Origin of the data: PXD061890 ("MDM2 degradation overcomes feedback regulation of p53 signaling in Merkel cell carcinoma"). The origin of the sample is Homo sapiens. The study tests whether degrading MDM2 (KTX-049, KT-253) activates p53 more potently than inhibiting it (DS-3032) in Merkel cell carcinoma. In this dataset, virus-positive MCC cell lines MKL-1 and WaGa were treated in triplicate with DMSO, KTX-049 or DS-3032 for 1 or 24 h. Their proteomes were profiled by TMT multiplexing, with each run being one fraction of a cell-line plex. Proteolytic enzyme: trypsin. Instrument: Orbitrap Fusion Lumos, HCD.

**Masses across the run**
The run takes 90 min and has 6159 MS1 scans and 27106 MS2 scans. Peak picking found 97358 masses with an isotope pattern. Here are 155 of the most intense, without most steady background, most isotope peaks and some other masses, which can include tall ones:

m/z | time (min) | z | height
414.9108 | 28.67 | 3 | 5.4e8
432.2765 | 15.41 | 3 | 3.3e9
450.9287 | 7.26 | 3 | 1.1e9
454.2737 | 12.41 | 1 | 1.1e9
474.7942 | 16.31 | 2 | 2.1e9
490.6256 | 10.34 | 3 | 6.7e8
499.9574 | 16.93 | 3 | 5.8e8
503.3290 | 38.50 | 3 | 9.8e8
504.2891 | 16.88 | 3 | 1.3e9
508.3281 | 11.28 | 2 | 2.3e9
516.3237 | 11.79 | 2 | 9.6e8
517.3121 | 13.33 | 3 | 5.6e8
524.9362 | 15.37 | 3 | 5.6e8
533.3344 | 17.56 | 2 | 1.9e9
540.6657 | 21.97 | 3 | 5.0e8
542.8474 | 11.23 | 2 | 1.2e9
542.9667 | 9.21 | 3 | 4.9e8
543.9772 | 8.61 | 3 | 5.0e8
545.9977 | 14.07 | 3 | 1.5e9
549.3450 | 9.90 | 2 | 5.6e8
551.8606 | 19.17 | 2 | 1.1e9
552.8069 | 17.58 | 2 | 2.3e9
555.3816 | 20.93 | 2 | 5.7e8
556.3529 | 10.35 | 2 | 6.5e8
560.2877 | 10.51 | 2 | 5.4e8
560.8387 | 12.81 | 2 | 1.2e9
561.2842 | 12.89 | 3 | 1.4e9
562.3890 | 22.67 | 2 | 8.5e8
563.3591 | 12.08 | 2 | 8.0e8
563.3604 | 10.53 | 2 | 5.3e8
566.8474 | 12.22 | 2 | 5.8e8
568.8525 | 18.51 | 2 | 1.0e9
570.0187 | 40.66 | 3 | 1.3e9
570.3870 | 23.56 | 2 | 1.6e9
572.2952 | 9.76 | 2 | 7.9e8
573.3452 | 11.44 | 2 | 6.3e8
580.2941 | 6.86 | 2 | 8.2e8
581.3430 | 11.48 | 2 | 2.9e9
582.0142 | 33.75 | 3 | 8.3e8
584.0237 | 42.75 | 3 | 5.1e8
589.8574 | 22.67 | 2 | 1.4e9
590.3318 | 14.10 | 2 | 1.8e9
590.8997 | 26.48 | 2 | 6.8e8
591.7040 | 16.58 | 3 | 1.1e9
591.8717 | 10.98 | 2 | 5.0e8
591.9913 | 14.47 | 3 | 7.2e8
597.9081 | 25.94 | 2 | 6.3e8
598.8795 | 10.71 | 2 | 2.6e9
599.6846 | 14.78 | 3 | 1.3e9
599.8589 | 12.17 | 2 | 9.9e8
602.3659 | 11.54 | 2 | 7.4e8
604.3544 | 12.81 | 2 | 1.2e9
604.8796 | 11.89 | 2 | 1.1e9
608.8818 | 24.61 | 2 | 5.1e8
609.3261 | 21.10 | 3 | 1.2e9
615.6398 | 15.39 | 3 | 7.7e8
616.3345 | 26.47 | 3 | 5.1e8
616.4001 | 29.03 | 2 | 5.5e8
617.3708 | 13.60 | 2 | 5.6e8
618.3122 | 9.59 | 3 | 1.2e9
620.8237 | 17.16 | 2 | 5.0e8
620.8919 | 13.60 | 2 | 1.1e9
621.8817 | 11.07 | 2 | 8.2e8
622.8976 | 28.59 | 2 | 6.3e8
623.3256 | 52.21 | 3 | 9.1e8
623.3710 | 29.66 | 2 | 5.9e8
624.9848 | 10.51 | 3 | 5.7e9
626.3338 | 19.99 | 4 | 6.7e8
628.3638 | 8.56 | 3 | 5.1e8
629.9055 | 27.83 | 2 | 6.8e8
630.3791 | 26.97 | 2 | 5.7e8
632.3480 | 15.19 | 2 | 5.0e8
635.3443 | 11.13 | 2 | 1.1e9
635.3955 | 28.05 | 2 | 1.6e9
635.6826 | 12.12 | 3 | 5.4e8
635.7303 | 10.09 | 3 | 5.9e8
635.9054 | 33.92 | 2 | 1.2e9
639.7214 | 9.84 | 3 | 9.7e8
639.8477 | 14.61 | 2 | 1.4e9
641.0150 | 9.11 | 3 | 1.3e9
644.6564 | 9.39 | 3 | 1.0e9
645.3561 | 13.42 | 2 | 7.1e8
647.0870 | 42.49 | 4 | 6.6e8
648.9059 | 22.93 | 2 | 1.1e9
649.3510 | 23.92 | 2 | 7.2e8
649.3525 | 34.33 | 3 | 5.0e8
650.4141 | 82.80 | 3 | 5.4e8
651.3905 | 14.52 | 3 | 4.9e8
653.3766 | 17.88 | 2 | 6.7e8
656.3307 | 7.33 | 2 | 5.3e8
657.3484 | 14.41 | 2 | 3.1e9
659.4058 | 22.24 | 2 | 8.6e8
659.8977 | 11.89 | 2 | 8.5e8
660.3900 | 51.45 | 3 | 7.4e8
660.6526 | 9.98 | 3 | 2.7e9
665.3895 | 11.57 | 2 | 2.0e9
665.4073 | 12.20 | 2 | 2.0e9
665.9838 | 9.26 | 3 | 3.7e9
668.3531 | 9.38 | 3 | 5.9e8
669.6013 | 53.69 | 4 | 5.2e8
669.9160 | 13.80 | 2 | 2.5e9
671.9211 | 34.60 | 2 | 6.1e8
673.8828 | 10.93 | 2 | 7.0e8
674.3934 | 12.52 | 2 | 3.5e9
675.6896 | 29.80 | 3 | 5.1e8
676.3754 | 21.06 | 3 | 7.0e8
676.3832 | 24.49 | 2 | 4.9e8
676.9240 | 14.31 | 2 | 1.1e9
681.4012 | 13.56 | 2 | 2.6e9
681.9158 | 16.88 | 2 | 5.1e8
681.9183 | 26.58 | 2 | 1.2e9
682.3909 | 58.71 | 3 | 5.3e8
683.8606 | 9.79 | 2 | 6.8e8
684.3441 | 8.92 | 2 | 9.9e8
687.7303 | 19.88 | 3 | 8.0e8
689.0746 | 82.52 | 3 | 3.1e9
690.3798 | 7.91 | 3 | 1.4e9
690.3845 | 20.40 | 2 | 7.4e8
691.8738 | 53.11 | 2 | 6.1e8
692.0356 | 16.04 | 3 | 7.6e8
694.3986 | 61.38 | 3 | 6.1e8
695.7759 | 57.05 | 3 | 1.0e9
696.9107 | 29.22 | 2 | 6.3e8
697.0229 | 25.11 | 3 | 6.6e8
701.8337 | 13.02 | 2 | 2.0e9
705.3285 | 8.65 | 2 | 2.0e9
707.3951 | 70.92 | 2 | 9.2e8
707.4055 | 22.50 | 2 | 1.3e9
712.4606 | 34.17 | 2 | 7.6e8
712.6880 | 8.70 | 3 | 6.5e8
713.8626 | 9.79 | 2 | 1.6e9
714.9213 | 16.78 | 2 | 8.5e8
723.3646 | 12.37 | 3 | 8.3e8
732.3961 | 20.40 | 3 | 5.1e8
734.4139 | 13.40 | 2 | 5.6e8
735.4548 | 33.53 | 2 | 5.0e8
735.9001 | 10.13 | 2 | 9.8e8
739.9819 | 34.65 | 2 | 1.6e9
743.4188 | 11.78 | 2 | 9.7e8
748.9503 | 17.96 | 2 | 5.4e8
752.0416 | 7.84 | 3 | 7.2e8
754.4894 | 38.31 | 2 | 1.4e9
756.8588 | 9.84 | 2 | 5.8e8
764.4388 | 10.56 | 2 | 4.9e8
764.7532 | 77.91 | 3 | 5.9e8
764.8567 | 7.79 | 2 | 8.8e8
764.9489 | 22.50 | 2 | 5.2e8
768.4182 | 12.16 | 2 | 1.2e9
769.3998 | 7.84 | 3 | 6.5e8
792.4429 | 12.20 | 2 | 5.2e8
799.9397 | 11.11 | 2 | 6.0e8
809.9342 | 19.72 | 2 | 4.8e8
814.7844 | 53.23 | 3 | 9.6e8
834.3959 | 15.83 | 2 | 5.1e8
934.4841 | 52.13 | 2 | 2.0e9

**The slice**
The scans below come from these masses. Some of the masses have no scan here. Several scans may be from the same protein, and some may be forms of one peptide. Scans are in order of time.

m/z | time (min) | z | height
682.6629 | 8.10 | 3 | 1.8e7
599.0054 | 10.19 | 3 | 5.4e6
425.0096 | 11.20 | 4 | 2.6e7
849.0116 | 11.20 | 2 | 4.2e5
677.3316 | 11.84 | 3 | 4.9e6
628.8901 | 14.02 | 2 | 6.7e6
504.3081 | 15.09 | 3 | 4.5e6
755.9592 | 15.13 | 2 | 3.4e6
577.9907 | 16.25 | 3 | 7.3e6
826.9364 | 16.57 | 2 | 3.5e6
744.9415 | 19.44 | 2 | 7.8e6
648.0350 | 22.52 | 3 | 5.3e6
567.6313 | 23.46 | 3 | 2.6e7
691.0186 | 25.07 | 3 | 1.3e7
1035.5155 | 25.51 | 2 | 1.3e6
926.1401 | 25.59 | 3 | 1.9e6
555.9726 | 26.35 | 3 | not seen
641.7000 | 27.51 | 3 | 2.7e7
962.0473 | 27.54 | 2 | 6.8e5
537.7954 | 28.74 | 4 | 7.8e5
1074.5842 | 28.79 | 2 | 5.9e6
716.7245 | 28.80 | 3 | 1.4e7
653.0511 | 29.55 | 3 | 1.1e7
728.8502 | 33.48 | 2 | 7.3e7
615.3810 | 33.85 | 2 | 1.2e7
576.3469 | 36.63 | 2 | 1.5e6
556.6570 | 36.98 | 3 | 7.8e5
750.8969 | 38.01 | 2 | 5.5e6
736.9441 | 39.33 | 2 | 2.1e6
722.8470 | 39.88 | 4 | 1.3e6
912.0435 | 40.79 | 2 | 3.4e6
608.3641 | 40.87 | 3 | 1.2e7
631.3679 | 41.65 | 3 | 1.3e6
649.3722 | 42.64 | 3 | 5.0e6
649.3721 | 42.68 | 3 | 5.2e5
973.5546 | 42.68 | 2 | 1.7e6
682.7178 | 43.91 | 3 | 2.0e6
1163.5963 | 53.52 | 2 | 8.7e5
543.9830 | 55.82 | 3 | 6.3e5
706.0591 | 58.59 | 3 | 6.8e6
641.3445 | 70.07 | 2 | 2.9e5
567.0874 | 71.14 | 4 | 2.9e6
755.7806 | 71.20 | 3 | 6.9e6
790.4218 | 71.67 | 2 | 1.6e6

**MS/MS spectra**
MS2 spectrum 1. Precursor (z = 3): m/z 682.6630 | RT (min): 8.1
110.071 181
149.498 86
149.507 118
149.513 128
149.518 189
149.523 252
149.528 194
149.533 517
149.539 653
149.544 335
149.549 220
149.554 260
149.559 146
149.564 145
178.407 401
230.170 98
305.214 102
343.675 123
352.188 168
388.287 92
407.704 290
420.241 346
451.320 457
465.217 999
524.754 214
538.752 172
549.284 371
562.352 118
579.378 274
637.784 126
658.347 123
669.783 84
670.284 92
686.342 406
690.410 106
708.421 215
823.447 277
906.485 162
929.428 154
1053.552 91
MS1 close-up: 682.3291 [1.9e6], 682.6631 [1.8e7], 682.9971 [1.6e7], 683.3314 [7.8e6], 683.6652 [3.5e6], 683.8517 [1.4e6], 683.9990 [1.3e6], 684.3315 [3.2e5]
Potential peptides:
1) (+304.21)-DEHQDFM(+15.99)DEQK(+304.21), 99%
From: Small ribosomal subunit protein mS33 (MRPS33, Q9Y291)
What each peak is:
y1 451.320
y2 579.378
y3 708.421
y4 823.447
b1 420.241
b2 549.284
b3 686.342
b3(2+) 343.675
b4(2+) 407.704
b5 929.428
b5(2+) 465.217
b6(2+) 538.752
b8(2+) 669.783
y2-NH3 562.352
y3-H2O 690.410
y5-CH4SO 906.485
y6-CH4SO 1053.552
a3 658.347
imm. H 110.071
whole tag 305.214
b8(2+)+i 670.284

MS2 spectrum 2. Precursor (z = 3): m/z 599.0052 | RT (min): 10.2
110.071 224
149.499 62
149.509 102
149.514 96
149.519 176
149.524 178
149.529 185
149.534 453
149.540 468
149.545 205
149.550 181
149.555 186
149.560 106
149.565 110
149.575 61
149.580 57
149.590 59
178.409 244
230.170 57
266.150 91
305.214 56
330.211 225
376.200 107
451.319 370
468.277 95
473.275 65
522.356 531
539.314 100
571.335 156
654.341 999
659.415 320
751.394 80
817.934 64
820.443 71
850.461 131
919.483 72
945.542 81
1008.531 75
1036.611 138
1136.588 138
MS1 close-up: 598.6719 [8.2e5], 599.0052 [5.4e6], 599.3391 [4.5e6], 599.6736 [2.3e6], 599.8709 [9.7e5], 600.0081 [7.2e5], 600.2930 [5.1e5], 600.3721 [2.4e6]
Potential peptides:
1) (+304.21)-YADPVSAQHAK(+304.21), 99%
From: Polypyrimidine tract-binding protein 1 (PTBP1, P26599)
What each peak is:
y1 451.319
y2 522.356
y3 659.415
y3(2+) 330.211
y6 945.542
y6(2+) 473.275
y8(2+) 571.335
b1 468.277
b2 539.314
b3 654.341
b4 751.394
b5 850.461
b7 1008.531
b8 1136.588
b6-H2O 919.483
imm. H 110.071
whole tag 305.214

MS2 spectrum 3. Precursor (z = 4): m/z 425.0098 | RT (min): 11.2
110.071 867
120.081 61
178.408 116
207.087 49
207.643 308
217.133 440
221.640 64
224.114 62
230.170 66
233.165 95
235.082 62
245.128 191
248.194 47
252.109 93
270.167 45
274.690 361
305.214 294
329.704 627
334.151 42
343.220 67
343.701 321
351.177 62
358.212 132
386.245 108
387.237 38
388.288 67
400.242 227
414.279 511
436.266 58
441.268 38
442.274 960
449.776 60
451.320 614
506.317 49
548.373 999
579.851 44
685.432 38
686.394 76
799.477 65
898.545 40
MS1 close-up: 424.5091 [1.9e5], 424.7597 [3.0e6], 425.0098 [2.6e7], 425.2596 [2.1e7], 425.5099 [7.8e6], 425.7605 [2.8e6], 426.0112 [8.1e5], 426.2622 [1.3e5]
Potential peptides:
1) (+304.21)-HPFIVNHPK(+304.21), 99%
From: Double-stranded RNA-specific adenosine deaminase (ADAR, P55265)
What each peak is:
y1 451.320
y2 548.373
y2(2+) 274.690
y3 685.432
y3(2+) 343.220
y6(2+) 506.317
y7(2+) 579.851
b1 442.274
b1(2+) 221.640
b2(2+) 270.167
b3 686.394
b3(2+) 343.701
b4 799.477
b4(2+) 400.242
b5 898.545
b5(2+) 449.776
a1 414.279
internal PF-CO 217.133
internal NH-CO 224.114
internal PF 245.128
internal NH 252.109
internal VNH 351.177
internal PFI 358.212
imm. H 110.071
imm. F 120.081
whole tag 305.214

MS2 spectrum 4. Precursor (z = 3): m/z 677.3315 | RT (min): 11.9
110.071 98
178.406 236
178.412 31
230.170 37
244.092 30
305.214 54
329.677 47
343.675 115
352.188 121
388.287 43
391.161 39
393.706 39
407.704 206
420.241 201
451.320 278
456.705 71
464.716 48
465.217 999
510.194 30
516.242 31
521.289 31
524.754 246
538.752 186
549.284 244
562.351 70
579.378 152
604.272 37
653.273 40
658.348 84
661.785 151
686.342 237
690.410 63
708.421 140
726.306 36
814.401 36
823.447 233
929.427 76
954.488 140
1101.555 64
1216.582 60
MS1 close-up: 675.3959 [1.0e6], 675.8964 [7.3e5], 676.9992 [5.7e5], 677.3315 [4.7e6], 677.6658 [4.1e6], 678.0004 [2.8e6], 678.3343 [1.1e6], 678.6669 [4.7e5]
Against scan 1, this peptide measures about 15.99 Da lighter. Shared peaks include that scan's b4(2+), b5, b5(2+), b6(2+), y1, y2, y3 and y4. Moved by the same mass, divided by the ion's charge: that scan's b8(2+) to 661.785.
Potential peptides:
1) (+304.21)-DEHQDFMDEQK(+304.21), 99%
From: Small ribosomal subunit protein mS33 (MRPS33, Q9Y291)
What each peak is:
y1 451.320
y2 579.378
y3 708.421
y4 823.447
y5 954.488
y6 1101.555
y7 1216.582
b1 420.241
b2 549.284
b3 686.342
b3(2+) 343.675
b4 814.401
b4(2+) 407.704
b5 929.427
b5(2+) 465.217
b6(2+) 538.752
b7(2+) 604.272
b8(2+) 661.785
b9(2+) 726.306
y2-NH3 562.351
y3-H2O 690.410
b5-NH3(2+) 456.705
b8-NH3(2+) 653.273
a2 521.289
a3 658.348
internal QD 244.092
internal QDF 391.161
internal EHQD 510.194
imm. H 110.071
whole tag 305.214

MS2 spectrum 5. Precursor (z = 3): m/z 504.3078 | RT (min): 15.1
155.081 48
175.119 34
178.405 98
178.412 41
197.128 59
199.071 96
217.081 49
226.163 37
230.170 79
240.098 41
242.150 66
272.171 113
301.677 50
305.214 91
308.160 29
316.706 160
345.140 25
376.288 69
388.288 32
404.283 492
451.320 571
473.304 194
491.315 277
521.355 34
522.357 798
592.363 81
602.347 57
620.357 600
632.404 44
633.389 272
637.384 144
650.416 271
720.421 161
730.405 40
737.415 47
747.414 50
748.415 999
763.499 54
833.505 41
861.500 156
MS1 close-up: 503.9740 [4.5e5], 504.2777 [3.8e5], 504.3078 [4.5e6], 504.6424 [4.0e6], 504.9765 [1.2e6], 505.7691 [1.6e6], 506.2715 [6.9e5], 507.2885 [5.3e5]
Potential peptides:
1) (+304.21)-VSEQLQAK(+304.21), 99%
From: G2/mitotic-specific cyclin-B1 (CCNB1, P14635)
What each peak is:
y1 451.320
y1(2+) 226.163
y2 522.357
y3 650.416
y4 763.499
b1 404.283
b2 491.315
b3 620.357
b4 748.415
b5 861.500
y3-H2O 632.404
y3-NH3 633.389
b2-H2O 473.304
b3-H2O 602.347
b4-H2O 730.405
a1 376.288
a3 592.363
a4 720.421
a5 833.505
internal SE-H2O 199.071
internal SE 217.081
internal QL 242.150
internal SEQ 345.140
whole tag 305.214

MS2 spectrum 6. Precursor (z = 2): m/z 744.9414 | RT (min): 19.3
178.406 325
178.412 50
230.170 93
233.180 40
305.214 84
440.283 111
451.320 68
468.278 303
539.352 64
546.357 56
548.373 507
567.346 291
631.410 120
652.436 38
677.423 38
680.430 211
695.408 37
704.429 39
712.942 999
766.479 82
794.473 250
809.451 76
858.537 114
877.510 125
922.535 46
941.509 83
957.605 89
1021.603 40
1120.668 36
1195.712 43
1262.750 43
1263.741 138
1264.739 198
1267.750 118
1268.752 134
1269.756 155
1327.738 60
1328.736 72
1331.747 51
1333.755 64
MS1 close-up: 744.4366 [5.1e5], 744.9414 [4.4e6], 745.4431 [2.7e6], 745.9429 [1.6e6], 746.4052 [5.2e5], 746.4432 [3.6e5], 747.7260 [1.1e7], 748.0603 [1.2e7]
Potential peptides:
1) (+304.21)-YVINM(+15.99)PK(+304.21), 99%
From: Uncharacterized protein C19orf47 (C19orf47, Q8N9M1)
What each peak is:
y1 451.320
y2 548.373
y3 695.408
y4 809.451
y5 922.535
y6 1021.603
b1 468.278
b2 567.346
b3 680.430
b4 794.473
b5 941.509
y3-CH4SO 631.410
y5-CH4SO 858.537
y6-CH4SO 957.605
b5-CH4SO 877.510
a1 440.283
a2 539.352
a3 652.436
a4 766.479
precursor-CH4SO(2+) 712.942
whole tag 305.214

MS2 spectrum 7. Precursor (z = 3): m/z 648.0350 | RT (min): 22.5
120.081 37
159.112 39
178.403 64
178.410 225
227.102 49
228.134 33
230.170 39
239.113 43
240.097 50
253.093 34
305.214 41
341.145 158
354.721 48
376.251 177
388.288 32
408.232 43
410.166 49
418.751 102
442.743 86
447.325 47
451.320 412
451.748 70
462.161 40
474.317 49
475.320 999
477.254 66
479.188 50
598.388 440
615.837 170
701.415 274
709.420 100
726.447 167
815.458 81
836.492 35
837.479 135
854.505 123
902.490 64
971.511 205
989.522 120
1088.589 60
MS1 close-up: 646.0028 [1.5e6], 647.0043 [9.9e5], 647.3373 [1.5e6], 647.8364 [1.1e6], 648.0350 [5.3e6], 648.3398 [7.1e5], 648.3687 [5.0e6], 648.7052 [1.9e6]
Potential peptides:
1) (+304.21)-AVPENSSVQQFK(+304.21), 99%
From: Ubiquilin-1 (UBQLN1, Q9UMX0) (or a close relative)
What each peak is:
y1 451.320
y2 598.388
y3 726.447
y4 854.505
b1 376.251
b2 475.320
b4 701.415
b5 815.458
b6 902.490
b7 989.522
b8 1088.589
y3-NH3 709.420
y4-H2O 836.492
y4-NH3 837.479
b7-H2O 971.511
a2 447.325
internal PE 227.102
internal VQ 228.134
internal PEN 341.145
imm. F 120.081
whole tag 305.214

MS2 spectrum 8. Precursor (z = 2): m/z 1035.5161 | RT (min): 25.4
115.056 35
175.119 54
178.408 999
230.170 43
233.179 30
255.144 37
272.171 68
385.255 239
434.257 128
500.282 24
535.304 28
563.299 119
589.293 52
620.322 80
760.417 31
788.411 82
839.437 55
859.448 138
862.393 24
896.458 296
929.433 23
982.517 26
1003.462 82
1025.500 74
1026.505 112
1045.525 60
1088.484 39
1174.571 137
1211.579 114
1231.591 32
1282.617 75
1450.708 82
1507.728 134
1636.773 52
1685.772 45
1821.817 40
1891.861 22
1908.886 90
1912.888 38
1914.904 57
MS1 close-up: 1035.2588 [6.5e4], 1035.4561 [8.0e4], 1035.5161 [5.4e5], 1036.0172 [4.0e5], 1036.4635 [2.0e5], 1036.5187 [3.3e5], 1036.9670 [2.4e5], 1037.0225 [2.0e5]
Potential peptides:
1) (+304.21)-EEGPAAWEGPNQDLPR, 99%
From: CUE domain-containing protein 2 (CUEDC2, Q9H467)
What each peak is:
y1 175.119
y2 272.171
y3 385.255
y4 500.282
y7 839.437
y8 896.458
y9 1025.500
y10 1211.579
y11 1282.617
y13 1450.708
y14 1507.728
y15 1636.773
b1 434.257
b2 563.299
b3 620.322
b5 788.411
b6 859.448
b7 1045.525
b8 1174.571
b9 1231.591
b13 1685.772
y2-NH3 255.144
a2 535.304
a5 760.417
precursor-H2O(2+) 1026.505

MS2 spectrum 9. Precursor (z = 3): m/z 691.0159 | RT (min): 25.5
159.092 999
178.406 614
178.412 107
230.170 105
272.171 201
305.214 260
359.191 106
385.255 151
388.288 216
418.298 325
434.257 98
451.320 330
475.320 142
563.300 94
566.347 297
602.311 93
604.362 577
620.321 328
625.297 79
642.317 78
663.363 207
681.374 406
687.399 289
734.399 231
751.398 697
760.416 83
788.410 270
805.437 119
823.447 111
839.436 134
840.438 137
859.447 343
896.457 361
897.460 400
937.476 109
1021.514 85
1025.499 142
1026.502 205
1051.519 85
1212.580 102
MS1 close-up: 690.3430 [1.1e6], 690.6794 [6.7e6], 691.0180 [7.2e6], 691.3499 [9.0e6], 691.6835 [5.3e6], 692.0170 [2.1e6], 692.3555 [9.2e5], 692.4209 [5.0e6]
Potential peptides:
1) (+304.21)-EEGPAAWEGPNQDLPR isolated at M+1, 99%
From: CUE domain-containing protein 2 (CUEDC2, Q9H467)
What each peak is:
y2 272.171
y3 385.255
y7 839.436
y8 896.457
y9 1025.499
b1 434.257
b2 563.300
b3 620.321
b5 788.410
b6 859.447
b3-H2O 602.311
a5 760.416
imm. W 159.092
whole tag 305.214
y7+i 840.438
y8+i 897.460
y9+i 1026.502

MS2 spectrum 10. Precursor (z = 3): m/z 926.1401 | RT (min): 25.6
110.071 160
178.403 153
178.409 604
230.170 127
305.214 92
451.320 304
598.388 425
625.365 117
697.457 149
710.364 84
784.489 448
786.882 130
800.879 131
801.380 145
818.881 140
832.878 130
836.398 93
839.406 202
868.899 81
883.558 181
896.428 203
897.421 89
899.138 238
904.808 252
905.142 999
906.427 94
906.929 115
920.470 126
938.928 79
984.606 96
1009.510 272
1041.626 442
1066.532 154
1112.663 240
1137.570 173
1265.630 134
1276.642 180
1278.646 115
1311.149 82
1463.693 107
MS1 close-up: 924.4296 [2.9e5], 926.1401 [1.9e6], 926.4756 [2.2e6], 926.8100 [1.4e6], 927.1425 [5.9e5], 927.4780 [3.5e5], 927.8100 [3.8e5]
Potential peptides:
1) (+304.21)-GSSSSEGLGAQM(+15.99)DHAGTVSVFK(+304.21), 99%
From: Uncharacterized protein C19orf47 (C19orf47, Q8N9M1)
What each peak is:
y1 451.320
y2 598.388
y3 697.457
y4 784.489
y5 883.558
y6 984.606
y7 1041.626
y8 1112.663
y9(2+) 625.365
b5 710.364
b6 839.406
b7 896.428
b8 1009.510
b9 1066.532
b10 1137.570
b11 1265.630
b14(2+) 832.878
b13-CH4SO 1463.693
precursor-CH4SO(3+) 904.808
precursor-NH3(3+) 920.470
imm. H 110.071
whole tag 305.214

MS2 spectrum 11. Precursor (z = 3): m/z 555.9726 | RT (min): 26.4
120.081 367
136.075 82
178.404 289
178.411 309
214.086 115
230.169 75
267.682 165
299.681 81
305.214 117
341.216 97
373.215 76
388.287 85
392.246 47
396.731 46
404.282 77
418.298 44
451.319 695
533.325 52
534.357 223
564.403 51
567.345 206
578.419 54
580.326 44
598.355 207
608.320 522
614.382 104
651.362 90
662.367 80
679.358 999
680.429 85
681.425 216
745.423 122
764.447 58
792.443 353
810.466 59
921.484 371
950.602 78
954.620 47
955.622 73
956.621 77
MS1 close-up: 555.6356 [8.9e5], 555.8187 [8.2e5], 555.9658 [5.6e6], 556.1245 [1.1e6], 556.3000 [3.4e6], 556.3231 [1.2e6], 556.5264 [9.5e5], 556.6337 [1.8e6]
Potential peptides:
1) (+304.21)-SSEALEFM(+15.99)K(+304.21), 99%
From: BSD domain-containing protein 1 (BSDC1, Q9NW68)
What each peak is:
y1 451.319
y2 598.355
y2(2+) 299.681
y3 745.423
y3(2+) 373.215
b1 392.246
b3 608.320
b4 679.358
b5 792.443
b6 921.484
y2-CH4SO 534.357
y2-CH4SO(2+) 267.682
y3-CH4SO 681.425
y3-CH4SO(2+) 341.216
y4-CH4SO 810.466
a3 580.326
a4 651.362
a5 764.447
imm. F 120.081
whole tag 305.214

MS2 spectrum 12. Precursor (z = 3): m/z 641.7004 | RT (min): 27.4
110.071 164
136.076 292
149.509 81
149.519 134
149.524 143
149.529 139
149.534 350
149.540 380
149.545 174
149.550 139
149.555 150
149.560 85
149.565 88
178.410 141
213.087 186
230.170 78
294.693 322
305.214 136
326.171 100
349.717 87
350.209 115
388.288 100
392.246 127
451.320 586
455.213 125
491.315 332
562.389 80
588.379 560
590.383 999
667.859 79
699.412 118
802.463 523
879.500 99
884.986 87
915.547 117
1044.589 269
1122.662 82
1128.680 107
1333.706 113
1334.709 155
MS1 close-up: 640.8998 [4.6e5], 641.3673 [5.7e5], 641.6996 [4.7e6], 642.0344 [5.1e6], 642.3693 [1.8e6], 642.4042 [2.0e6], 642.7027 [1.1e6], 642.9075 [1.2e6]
Potential peptides:
1) (+304.21)-SVVPDLEYQHK(+304.21), 99%
From: HEPACAM family member 2 (HEPACAM2, A8MVW5)
What each peak is:
y1 451.320
y2 588.379
y2(2+) 294.693
y4 879.500
y8 1333.706
b1 392.246
b2 491.315
b3 590.383
b5 802.463
b6 915.547
b7 1044.589
y3-NH3 699.412
y3-NH3(2+) 350.209
a3 562.389
internal PD 213.087
internal PDL 326.171
internal PDLE 455.213
imm. H 110.071
imm. Y 136.076
whole tag 305.214
y8+i 1334.709

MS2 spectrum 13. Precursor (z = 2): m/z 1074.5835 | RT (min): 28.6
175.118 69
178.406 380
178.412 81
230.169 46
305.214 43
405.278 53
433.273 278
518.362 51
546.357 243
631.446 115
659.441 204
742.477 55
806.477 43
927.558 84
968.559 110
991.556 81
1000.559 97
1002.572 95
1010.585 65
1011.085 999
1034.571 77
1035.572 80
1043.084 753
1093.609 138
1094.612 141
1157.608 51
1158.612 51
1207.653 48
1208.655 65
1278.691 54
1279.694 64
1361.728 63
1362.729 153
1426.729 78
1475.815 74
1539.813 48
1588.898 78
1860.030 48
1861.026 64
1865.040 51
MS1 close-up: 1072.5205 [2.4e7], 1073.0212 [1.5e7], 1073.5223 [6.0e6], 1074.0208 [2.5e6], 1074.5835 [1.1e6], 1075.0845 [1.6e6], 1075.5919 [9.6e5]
Potential peptides:
1) (+304.21)-QLIM(+15.99)ANPQM(+15.99)QQLIQR, 90%
From: Ubiquilin-1 (UBQLN1, Q9UMX0) (or a close relative)
What each peak is:
y1 175.118
y9 1157.608
b1 433.273
b2 546.357
b3 659.441
b4 806.477
b6 991.556
y9-CH4SO 1093.609
y10-CH4SO 1207.653
y11-CH4SO 1278.691
b4-CH4SO 742.477
b6-CH4SO 927.558
a1 405.278
a2 518.362
a3 631.446
whole tag 305.214
y9-CH4SO+i 1094.612
y9+i 1158.612
y10-CH4SO+i 1208.655
y11-CH4SO+i 1279.694

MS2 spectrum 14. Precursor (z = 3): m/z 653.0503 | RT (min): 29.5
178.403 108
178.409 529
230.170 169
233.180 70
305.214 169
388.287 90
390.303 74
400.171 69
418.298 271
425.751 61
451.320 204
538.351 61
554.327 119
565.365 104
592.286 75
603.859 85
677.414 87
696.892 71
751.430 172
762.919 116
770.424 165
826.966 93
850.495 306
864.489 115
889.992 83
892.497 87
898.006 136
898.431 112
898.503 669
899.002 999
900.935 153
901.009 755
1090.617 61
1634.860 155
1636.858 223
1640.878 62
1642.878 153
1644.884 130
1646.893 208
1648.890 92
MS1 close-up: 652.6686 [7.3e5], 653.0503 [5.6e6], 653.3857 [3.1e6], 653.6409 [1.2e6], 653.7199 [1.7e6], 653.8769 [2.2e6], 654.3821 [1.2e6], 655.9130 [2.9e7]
Potential peptides:
1) (+304.21)-LFGEVTRPTNSK(+304.21), 99%
From: Small ribosomal subunit protein mS33 (MRPS33, Q9Y291)
What each peak is:
y1 451.320
y2 538.351
y5(2+) 425.751
y8(2+) 603.859
y10(2+) 696.892
y11(2+) 770.424
b1 418.298
b2 565.365
b4 751.430
b5 850.495
b7(2+) 554.327
b7-NH3 1090.617
a1 390.303
whole tag 305.214

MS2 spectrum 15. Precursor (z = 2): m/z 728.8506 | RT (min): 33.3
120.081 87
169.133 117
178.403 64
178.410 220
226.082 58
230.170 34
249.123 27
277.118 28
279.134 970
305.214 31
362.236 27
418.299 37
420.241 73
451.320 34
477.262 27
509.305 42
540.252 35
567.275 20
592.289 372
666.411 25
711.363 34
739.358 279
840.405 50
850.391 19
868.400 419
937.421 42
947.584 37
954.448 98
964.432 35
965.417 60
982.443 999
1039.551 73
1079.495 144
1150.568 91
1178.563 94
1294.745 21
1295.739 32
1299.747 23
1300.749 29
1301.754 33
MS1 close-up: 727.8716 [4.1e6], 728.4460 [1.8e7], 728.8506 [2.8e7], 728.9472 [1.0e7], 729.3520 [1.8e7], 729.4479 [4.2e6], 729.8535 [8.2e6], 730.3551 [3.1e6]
Potential peptides:
1) (+304.21)-DGDFENPVPY, 99%
From: Endoplasmic reticulum resident protein 29 (ERP29, P30040)
What each peak is:
y2 279.134
b1 420.241
b2 477.262
b3 592.289
b4 739.358
b5 868.400
b6 982.443
b7 1079.495
b8 1178.563
b5-H2O 850.391
b6-H2O 964.432
b6-NH3 965.417
a4 711.363
a5 840.405
a6 954.448
a8 1150.568
internal FE-CO 249.123
internal FE 277.118
imm. F 120.081
whole tag 305.214

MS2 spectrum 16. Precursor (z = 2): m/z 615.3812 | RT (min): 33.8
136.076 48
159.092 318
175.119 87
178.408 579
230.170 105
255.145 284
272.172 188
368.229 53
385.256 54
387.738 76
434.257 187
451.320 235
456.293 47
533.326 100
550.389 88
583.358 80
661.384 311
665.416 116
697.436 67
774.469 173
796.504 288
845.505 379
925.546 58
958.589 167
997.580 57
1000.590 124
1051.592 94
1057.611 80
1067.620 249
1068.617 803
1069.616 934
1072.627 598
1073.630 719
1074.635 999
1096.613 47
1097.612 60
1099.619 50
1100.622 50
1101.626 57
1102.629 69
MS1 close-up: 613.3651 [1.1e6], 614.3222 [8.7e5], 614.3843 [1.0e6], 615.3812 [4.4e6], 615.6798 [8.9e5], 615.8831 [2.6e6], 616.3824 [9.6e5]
Potential peptides:
1) (+304.21)-EVQLALPR, 99%
From: Single Ig IL-1-related receptor (SIGIRR, Q6IA17)
What each peak is:
y1 175.119
y2 272.172
y3 385.256
y4 456.293
y6 697.436
y7 796.504
b1 434.257
b2 533.326
b3 661.384
b4 774.469
b5 845.505
b6 958.589
y2-NH3 255.145
y3-NH3 368.229

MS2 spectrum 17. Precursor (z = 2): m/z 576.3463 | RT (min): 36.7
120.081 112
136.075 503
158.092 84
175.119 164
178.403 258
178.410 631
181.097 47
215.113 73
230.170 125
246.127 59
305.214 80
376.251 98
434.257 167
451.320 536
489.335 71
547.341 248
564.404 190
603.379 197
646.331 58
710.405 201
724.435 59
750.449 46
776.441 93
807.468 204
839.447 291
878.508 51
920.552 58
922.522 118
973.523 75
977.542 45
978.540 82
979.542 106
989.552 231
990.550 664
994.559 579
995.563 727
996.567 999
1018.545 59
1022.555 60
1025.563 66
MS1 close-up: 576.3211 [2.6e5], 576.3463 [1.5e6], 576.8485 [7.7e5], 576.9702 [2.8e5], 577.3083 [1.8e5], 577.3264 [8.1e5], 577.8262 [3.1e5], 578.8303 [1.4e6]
Potential peptides:
1) (+304.21)-ALNFGLGR, 90%
From: G2/mitotic-specific cyclin-B1 (CCNB1, P14635)
What each peak is:
y1 175.119
y7 776.441
b1 376.251
b2 489.335
b3 603.379
b4 750.449
b5 807.468
b6 920.552
y1-NH3 158.092
y2-NH3 215.113
y6-NH3 646.331
imm. F 120.081
whole tag 305.214

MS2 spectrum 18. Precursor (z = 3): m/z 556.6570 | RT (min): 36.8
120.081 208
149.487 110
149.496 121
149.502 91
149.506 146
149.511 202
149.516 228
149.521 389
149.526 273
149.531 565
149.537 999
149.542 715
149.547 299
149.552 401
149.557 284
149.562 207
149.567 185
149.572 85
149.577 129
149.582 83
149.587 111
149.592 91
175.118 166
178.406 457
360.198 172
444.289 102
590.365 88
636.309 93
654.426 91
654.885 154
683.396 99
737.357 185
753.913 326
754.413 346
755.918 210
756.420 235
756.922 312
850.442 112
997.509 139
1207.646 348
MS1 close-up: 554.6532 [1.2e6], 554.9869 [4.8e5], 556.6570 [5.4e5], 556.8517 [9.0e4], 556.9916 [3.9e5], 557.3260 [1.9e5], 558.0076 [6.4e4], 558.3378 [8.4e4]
Potential peptides:
1) (+304.21)-RPIFITFEGQR, 99%
From: Single Ig IL-1-related receptor (SIGIRR, Q6IA17)
What each peak is:
y1 175.118
y3 360.198
y5 636.309
y6 737.357
y7 850.442
y8 997.509
y10 1207.646
b7(2+) 590.365
b8(2+) 654.885
b9(2+) 683.396
b3-NH3 654.426
imm. F 120.081

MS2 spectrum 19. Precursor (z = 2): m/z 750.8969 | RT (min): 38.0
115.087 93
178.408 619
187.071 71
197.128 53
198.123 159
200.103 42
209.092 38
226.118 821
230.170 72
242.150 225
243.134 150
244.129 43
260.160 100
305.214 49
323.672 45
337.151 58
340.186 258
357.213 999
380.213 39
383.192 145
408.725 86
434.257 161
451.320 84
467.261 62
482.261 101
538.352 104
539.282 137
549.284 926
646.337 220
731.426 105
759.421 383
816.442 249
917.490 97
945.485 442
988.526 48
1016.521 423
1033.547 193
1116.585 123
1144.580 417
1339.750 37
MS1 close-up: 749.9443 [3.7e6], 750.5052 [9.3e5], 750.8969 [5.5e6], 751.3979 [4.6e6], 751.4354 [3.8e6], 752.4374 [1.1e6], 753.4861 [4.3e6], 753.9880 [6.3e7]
Potential peptides:
1) (+304.21)-EDPLGEAQPQI, 99%
From: Inositol polyphosphate 5-phosphatase K (INPP5K, Q9BT40)
What each peak is:
y2 260.160
y3 357.213
b1 434.257
b2 549.284
b3 646.337
b4 759.421
b5 816.442
b6 945.485
b7 1016.521
b8 1144.580
y2-H2O 242.150
y2-NH3 243.134
y3-NH3 340.186
y4-H2O 467.261
y5-NH3 539.282
a4 731.426
a6 917.490
a7 988.526
a8 1116.585
internal GE 187.071
internal QP-CO 198.123
internal AQ 200.103
internal QP 226.118
internal DPLG 383.192
whole tag 305.214

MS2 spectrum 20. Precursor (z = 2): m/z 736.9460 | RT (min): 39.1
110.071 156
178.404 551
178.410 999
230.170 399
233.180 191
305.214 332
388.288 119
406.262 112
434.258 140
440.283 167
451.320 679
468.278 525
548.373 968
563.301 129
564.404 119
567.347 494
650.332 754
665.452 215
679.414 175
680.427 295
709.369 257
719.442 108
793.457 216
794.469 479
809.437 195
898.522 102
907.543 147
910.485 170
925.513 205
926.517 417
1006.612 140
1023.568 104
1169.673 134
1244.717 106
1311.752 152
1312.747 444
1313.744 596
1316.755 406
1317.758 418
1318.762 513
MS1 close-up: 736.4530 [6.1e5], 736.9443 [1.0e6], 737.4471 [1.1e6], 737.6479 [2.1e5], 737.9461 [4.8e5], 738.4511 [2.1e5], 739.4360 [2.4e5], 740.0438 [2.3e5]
Against scan 6, this peptide measures about 15.99 Da lighter. Shared peaks include that scan's b1, b2, b3, b4, y1 and y2. Moved by the same mass: that scan's b5 to 925.513, y3 to 679.414, y4 to 793.457.
Potential peptides:
1) (+304.21)-YVINMPK(+304.21), 99%
From: Uncharacterized protein C19orf47 (C19orf47, Q8N9M1)
What each peak is:
y1 451.320
y2 548.373
y3 679.414
y4 793.457
b1 468.278
b2 567.347
b3 680.427
b4 794.469
b5 925.513
a1 440.283
whole tag 305.214

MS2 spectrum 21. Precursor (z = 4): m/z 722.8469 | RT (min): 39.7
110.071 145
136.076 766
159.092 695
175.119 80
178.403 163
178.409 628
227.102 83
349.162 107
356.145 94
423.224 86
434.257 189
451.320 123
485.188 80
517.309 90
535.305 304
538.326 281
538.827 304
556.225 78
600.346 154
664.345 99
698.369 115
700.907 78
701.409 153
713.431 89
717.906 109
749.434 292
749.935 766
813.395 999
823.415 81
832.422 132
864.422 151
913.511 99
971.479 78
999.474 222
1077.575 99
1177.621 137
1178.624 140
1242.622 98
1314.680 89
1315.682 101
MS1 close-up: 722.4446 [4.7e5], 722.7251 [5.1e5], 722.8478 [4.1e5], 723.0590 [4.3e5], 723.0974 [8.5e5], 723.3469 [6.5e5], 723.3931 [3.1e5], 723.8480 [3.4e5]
Potential peptides:
1) (+304.21)-ETYDWYPNHHTYAELM(+15.99)QTLR, 90%
From: Small ribosomal subunit protein mS33 (MRPS33, Q9Y291)
What each peak is:
y1 175.119
y4 517.309
y5 664.345
b1 434.257
b2 535.305
b3 698.369
b4 813.395
b5 999.474
y5-CH4SO 600.346
y6-CH4SO 713.431
y8-CH4SO 913.511
y10-CH4SO 1177.621
y11-CH4SO 1314.680
a5 971.479
internal PNH 349.162
imm. H 110.071
imm. Y 136.076
imm. W 159.092
y10-CH4SO+i 1178.624
y11-CH4SO+i 1315.682

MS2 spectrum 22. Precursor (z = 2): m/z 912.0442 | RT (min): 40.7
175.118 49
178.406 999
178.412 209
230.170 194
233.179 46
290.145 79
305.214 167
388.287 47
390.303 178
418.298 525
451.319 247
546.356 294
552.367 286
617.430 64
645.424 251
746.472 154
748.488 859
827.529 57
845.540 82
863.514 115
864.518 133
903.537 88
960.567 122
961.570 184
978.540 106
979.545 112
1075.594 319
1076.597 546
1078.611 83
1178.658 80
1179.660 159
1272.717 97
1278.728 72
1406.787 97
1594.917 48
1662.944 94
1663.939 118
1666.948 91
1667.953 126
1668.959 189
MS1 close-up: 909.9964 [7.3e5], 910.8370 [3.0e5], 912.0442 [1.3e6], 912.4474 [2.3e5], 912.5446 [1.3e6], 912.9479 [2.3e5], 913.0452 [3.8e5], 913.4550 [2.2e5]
Potential peptides:
1) (+304.21)-IQVTVDDPVTK(+304.21), 99%
From: HEPACAM family member 2 (HEPACAM2, A8MVW5)
What each peak is:
y1 451.319
y2 552.367
y4 748.488
y5 863.514
y6 978.540
y8 1178.658
b1 418.298
b2 546.356
b3 645.424
b4 746.472
b5 845.540
b6 960.567
b7 1075.594
b5-H2O 827.529
a1 390.303
a3 617.430
whole tag 305.214
y6+i 979.545

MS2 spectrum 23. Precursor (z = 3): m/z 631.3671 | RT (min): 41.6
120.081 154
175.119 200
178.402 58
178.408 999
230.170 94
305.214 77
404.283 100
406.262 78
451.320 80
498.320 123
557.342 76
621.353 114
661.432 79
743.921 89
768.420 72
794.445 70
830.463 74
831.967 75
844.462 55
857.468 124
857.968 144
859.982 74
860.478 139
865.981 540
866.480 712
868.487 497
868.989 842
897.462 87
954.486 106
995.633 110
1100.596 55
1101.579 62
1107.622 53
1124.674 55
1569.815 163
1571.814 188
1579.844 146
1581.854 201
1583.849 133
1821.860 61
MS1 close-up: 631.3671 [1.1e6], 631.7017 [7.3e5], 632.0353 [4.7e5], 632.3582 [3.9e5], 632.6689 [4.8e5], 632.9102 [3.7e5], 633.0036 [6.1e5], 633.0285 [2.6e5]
Potential peptides:
1) (+304.21)-TTNFEGFLAK(+304.21)R, 99%
From: Vacuolar protein sorting-associated protein 53 homolog (VPS53, Q5VIR6)
What each peak is:
y1 175.119
y6 995.633
y6(2+) 498.320
y7 1124.674
y10(2+) 743.921
b1 406.262
b3 621.353
b4 768.420
b5 897.462
b6 954.486
y3-NH3 661.432
imm. F 120.081
whole tag 305.214

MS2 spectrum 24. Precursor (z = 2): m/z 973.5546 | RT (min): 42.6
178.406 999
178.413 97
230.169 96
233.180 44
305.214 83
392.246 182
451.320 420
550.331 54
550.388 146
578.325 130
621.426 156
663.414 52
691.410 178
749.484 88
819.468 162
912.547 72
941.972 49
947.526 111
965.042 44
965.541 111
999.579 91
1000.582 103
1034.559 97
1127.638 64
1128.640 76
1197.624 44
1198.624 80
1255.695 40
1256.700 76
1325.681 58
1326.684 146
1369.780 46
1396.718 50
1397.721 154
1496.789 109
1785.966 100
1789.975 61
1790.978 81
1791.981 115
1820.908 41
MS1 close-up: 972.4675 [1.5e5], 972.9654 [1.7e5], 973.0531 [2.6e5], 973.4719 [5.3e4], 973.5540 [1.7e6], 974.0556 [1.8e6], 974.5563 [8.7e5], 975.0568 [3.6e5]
Potential peptides:
1) (+304.21)-SWLQQSYQAVK(+304.21), 99%
From: BSD domain-containing protein 1 (BSDC1, Q9NW68)
What each peak is:
y1 451.320
y2 550.388
y3 621.426
y4 749.484
y5 912.547
y6 999.579
y7 1127.638
y8 1255.695
b1 392.246
b2 578.325
b3 691.410
b4 819.468
b5 947.526
b6 1034.559
b7 1197.624
b8 1325.681
b9 1396.718
a2 550.331
a3 663.414
precursor-NH3(2+) 965.042
whole tag 305.214
y6+i 1000.582
y7+i 1128.640

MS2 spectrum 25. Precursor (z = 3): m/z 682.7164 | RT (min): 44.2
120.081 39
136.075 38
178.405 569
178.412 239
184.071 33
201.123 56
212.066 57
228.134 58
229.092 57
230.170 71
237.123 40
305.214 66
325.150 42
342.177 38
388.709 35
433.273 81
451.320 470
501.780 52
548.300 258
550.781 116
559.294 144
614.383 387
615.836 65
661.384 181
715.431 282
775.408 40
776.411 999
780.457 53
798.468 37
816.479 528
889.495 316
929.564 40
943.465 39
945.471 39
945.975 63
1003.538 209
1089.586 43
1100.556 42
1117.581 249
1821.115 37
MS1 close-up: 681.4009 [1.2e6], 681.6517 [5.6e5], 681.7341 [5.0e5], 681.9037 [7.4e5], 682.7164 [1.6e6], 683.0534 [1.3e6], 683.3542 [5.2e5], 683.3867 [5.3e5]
Potential peptides:
1) (+304.21)-QDLDINNITTYK(+304.21), 99%
From: Calbindin (CALB1, P05937)
What each peak is:
y1 451.320
y2 614.383
y3 715.431
y4 816.479
y5 929.564
b1 433.273
b2 548.300
b3 661.384
b4 776.411
b5 889.495
b6 1003.538
b7 1117.581
y4-H2O 798.468
b7-NH3 1100.556
a7 1089.586
internal IN 228.134
internal NN 229.092
internal INN 342.177
imm. Y 136.075
whole tag 305.214

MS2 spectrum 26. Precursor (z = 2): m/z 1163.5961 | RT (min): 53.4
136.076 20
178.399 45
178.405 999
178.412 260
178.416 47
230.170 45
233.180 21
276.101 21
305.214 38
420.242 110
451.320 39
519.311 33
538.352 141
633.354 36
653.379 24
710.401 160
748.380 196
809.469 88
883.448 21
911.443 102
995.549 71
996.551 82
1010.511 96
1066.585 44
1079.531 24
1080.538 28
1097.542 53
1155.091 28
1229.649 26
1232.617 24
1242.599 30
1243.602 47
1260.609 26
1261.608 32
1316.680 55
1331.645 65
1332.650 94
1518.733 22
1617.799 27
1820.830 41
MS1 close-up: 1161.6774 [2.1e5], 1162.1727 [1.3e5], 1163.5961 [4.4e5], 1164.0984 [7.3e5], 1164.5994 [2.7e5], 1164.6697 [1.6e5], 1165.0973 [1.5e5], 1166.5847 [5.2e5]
Potential peptides:
1) (+304.21)-DVNDYVSYAWVGDSK(+304.21), 99%
From: Inositol polyphosphate 5-phosphatase K (INPP5K, Q9BT40)
What each peak is:
y1 451.320
y2 538.352
y3 653.379
y4 710.401
y5 809.469
y6 995.549
y7 1066.585
y8 1229.649
y9 1316.680
b1 420.242
b2 519.311
b3 633.354
b4 748.380
b5 911.443
b6 1010.511
b7 1097.542
b8 1260.609
b9 1331.645
b7-H2O 1079.531
b8-H2O 1242.599
a5 883.448
a8 1232.617
precursor-NH3(2+) 1155.091
imm. Y 136.076
whole tag 305.214
y6+i 996.551
b7-H2O+i 1080.538
b8+i 1261.608
b9+i 1332.650

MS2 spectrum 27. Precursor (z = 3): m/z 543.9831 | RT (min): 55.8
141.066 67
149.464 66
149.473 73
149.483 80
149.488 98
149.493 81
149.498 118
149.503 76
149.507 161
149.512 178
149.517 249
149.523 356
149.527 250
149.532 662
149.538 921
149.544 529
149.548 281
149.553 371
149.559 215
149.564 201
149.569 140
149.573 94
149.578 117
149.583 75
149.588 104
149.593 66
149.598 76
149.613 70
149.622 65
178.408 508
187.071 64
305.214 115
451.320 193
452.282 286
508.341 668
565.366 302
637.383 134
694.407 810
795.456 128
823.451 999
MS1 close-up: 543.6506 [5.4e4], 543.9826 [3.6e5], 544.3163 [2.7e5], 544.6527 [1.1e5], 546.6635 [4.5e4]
Potential peptides:
1) (+304.21)-FLEELGEGK(+304.21), 99%
From: Double-stranded RNA-specific adenosine deaminase (ADAR, P55265)
What each peak is:
y1 451.320
y2 508.341
y3 637.383
b1 452.282
b2 565.366
b3 694.407
b4 823.451
a4 795.456
whole tag 305.214

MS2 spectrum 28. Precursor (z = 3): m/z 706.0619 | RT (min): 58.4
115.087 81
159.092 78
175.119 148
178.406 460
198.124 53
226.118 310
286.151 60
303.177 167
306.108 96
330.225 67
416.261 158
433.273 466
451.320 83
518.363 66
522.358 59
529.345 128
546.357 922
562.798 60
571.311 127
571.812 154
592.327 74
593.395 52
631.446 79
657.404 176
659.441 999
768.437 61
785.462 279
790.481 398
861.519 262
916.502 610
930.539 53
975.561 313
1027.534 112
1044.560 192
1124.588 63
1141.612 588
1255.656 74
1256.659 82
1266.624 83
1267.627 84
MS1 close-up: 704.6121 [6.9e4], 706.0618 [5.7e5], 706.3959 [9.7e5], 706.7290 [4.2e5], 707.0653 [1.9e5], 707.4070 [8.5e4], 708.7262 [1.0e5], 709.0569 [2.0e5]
Against scan 13, this peptide measures about 31.99 Da lighter. Recurring here: scan 13's b1, b2, b3 and y1.
Potential peptides:
1) (+304.21)-QLIMANPQMQQLIQR, 99%
From: Ubiquilin-1 (UBQLN1, Q9UMX0) (or a close relative)
What each peak is:
y1 175.119
y2 303.177
y3 416.261
y4 529.345
y5 657.404
y6 785.462
y7 916.502
y8 1044.560
y9 1141.612
y9(2+) 571.311
y10 1255.656
b1 433.273
b2 546.357
b3 659.441
b4 790.481
b5 861.519
b6 975.561
y2-NH3 286.151
y6-NH3 768.437
y8-NH3 1027.534
y9-NH3 1124.588
y9-NH3(2+) 562.798
a2 518.363
a3 631.446
internal PQ-CO 198.124
internal PQ 226.118
y9(2+)+i 571.812
y10+i 1256.659

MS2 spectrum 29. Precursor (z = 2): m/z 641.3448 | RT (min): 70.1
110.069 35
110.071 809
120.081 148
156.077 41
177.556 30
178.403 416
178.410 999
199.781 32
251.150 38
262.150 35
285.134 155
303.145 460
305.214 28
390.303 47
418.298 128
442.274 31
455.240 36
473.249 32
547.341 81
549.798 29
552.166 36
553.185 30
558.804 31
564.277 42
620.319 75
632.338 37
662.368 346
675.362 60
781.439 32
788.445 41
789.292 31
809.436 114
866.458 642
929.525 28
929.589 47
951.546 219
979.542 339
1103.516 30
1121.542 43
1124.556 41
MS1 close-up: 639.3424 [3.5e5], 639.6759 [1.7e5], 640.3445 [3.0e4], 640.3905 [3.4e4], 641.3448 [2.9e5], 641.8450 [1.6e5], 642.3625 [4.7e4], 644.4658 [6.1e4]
Potential peptides:
1) (+304.21)-IEDFGLHF, 99%
From: Inositol polyphosphate 5-phosphatase K (INPP5K, Q9BT40)
What each peak is:
y2 303.145
y4 473.249
y5 620.319
b1 418.298
b2 547.341
b3 662.368
b4 809.436
b5 866.458
b6 979.542
b7(2+) 558.804
y2-H2O 285.134
y4-H2O 455.240
b7-H2O(2+) 549.798
a1 390.303
a4 781.439
a6 951.546
precursor-H2O(2+) 632.338
internal LH 251.150
imm. H 110.071
imm. F 120.081
whole tag 305.214

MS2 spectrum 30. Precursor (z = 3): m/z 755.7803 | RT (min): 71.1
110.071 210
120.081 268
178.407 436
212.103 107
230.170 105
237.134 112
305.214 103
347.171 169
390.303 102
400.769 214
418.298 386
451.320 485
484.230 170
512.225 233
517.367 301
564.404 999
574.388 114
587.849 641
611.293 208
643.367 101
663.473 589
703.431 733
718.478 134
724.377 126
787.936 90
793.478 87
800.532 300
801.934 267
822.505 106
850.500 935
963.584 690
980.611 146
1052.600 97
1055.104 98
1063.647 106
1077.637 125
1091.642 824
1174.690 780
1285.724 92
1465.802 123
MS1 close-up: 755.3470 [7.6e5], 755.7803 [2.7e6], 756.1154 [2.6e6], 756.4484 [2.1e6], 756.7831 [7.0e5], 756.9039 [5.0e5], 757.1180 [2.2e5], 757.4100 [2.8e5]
Potential peptides:
1) (+304.21)-IVGEFLQPGGYHVLK(+304.21), 99%
From: Squalene monooxygenase (SQLE, Q14534)
What each peak is:
y1 451.320
y2 564.404
y3 663.473
y4 800.532
y4(2+) 400.769
y7 1077.637
y8 1174.690
y8(2+) 587.849
b1 418.298
b2 517.367
b3 574.388
b4 703.431
b5 850.500
b6 963.584
b7 1091.642
b11 1465.802
b12(2+) 801.934
y9-NH3(2+) 643.367
a1 390.303
a5 822.505
a7 1063.647
internal PGG 212.103
internal HV 237.134
internal PGGYH 512.225
internal PGGYHV 611.293
imm. H 110.071
imm. F 120.081
whole tag 305.214

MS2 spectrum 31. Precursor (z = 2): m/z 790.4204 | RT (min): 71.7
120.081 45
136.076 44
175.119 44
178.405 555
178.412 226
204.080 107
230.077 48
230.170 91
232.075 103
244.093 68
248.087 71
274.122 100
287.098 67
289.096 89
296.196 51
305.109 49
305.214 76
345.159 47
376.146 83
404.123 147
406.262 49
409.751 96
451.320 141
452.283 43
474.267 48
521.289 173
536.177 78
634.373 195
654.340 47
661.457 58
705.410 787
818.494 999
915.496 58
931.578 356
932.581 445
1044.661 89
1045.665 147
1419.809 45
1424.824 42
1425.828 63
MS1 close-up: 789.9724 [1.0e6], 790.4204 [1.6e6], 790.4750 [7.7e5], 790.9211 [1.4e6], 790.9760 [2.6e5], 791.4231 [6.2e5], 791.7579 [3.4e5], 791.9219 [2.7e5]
Potential peptides:
1) (+304.21)-TDLALILC(+57.02)AGDN, 99%
From: Calbindin (CALB1, P05937)
What each peak is:
y2 248.087
y3 305.109
y4 376.146
y5 536.177
b1 406.262
b2 521.289
b3 634.373
b4 705.410
b5 818.494
b6 931.578
b7 1044.661
y2-H2O 230.077
y3-H2O 287.098
internal C(+57.02)A-CO 204.080
internal C(+57.02)A 232.075
internal AGD 244.093
internal LC(+57.02) 274.122
internal C(+57.02)AG 289.096
internal LC(+57.02)A 345.159
internal C(+57.02)AGD 404.123
whole tag 305.214

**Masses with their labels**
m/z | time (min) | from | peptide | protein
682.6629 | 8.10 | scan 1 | (+304.21)-DEHQDFM(+15.99)DEQK(+304.21) | MRPS33
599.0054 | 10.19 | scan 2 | (+304.21)-YADPVSAQHAK(+304.21) | PTBP1
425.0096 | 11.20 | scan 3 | (+304.21)-HPFIVNHPK(+304.21) | ADAR
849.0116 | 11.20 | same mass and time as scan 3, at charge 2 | (+304.21)-HPFIVNHPK(+304.21) | ADAR
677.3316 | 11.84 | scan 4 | (+304.21)-DEHQDFMDEQK(+304.21) | MRPS33
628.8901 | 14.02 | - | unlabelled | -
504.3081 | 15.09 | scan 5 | (+304.21)-VSEQLQAK(+304.21) | CCNB1
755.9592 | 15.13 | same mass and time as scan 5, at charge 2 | (+304.21)-VSEQLQAK(+304.21) | CCNB1
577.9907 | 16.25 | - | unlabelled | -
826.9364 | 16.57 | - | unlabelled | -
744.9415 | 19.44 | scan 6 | (+304.21)-YVINM(+15.99)PK(+304.21) | C19orf47
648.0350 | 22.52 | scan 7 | (+304.21)-AVPENSSVQQFK(+304.21) | UBQLN1 (or a close relative)
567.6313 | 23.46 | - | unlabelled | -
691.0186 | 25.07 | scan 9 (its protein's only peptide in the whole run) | (+304.21)-EEGPAAWEGPNQDLPR isolated at M+1 | CUEDC2 (rests on one peptide)
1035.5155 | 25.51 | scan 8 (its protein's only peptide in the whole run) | (+304.21)-EEGPAAWEGPNQDLPR | CUEDC2 (rests on one peptide)
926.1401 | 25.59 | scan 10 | (+304.21)-GSSSSEGLGAQM(+15.99)DHAGTVSVFK(+304.21) | C19orf47
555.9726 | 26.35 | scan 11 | (+304.21)-SSEALEFM(+15.99)K(+304.21) | BSDC1
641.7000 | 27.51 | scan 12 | (+304.21)-SVVPDLEYQHK(+304.21) | HEPACAM2
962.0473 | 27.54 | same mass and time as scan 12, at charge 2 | (+304.21)-SVVPDLEYQHK(+304.21) | HEPACAM2
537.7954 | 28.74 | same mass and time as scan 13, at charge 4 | (+304.21)-QLIM(+15.99)ANPQM(+15.99)QQLIQR | UBQLN1 (or a close relative)
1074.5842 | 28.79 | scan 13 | (+304.21)-QLIM(+15.99)ANPQM(+15.99)QQLIQR | UBQLN1 (or a close relative)
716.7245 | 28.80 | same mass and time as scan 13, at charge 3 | (+304.21)-QLIM(+15.99)ANPQM(+15.99)QQLIQR | UBQLN1 (or a close relative)
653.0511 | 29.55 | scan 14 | (+304.21)-LFGEVTRPTNSK(+304.21) | MRPS33
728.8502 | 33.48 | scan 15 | (+304.21)-DGDFENPVPY | ERP29
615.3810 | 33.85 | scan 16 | (+304.21)-EVQLALPR | SIGIRR
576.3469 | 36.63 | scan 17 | (+304.21)-ALNFGLGR | CCNB1
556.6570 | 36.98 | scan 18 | (+304.21)-RPIFITFEGQR | SIGIRR
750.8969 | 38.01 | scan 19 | (+304.21)-EDPLGEAQPQI | INPP5K
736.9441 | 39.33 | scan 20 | (+304.21)-YVINMPK(+304.21) | C19orf47
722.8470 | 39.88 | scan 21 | (+304.21)-ETYDWYPNHHTYAELM(+15.99)QTLR | MRPS33
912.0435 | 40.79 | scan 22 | (+304.21)-IQVTVDDPVTK(+304.21) | HEPACAM2
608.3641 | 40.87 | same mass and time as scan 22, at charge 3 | (+304.21)-IQVTVDDPVTK(+304.21) | HEPACAM2
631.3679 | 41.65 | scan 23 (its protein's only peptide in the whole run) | (+304.21)-TTNFEGFLAK(+304.21)R | VPS53 (rests on one peptide)
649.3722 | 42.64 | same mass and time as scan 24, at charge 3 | (+304.21)-SWLQQSYQAVK(+304.21) | BSDC1
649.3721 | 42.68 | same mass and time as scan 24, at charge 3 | (+304.21)-SWLQQSYQAVK(+304.21) | BSDC1
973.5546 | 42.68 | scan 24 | (+304.21)-SWLQQSYQAVK(+304.21) | BSDC1
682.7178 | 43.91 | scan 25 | (+304.21)-QDLDINNITTYK(+304.21) | CALB1
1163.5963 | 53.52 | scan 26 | (+304.21)-DVNDYVSYAWVGDSK(+304.21) | INPP5K
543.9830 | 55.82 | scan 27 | (+304.21)-FLEELGEGK(+304.21) | ADAR
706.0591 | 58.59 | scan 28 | (+304.21)-QLIMANPQMQQLIQR | UBQLN1 (or a close relative)
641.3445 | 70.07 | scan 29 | (+304.21)-IEDFGLHF | INPP5K
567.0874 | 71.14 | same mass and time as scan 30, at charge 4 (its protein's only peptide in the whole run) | (+304.21)-IVGEFLQPGGYHVLK(+304.21) | SQLE (rests on one peptide)
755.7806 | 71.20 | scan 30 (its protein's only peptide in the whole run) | (+304.21)-IVGEFLQPGGYHVLK(+304.21) | SQLE (rests on one peptide)
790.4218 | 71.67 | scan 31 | (+304.21)-TDLALILC(+57.02)AGDN | CALB1

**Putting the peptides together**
- Scans 1, 4, 14 and 21: 3 peptides of Small ribosomal subunit protein mS33 (MRPS33, Q9Y291). These scans cover residues 18-29, 47-66 and 73-83 of its 106 residues.
- Scans 3 and 27: 2 peptides of Double-stranded RNA-specific adenosine deaminase (ADAR, P55265). These scans cover residues 146-154 and 1097-1105 of its 1226 residues.
- Scans 5 and 17: 2 peptides of G2/mitotic-specific cyclin-B1 (CCNB1, P14635). These scans cover residues 52-59 and 292-299 of its 433 residues.
- Scans 6, 10 and 20: 2 peptides of Uncharacterized protein C19orf47 (C19orf47, Q8N9M1). These scans cover residues 211-217 and 394-415 of its 422 residues.
- Scans 7, 13 and 28: 2 peptides of Ubiquilin-1 (UBQLN1, Q9UMX0). These scans cover residues 51-62 and 207-221 of its 589 residues. Each could also come from a close relative.
- Scans 11 and 24: 2 peptides of BSD domain-containing protein 1 (BSDC1, Q9NW68). These scans cover residues 12-22 and 25-33 of its 430 residues.
- Scans 12 and 22: 2 peptides of HEPACAM family member 2 (HEPACAM2, A8MVW5). These scans cover residues 87-97 and 138-148 of its 462 residues.
- Scans 16 and 18: 2 peptides of Single Ig IL-1-related receptor (SIGIRR, Q6IA17). These scans cover residues 255-265 and 302-309 of its 410 residues.
- Scans 19, 26 and 29: 3 peptides of Inositol polyphosphate 5-phosphatase K (INPP5K, Q9BT40). These scans cover residues 197-204, 372-386 and 438-448 of its 448 residues.
- Scans 25 and 31: 2 peptides of Calbindin (CALB1, P05937). These scans cover residues 224-235 and 250-261 of its 261 residues.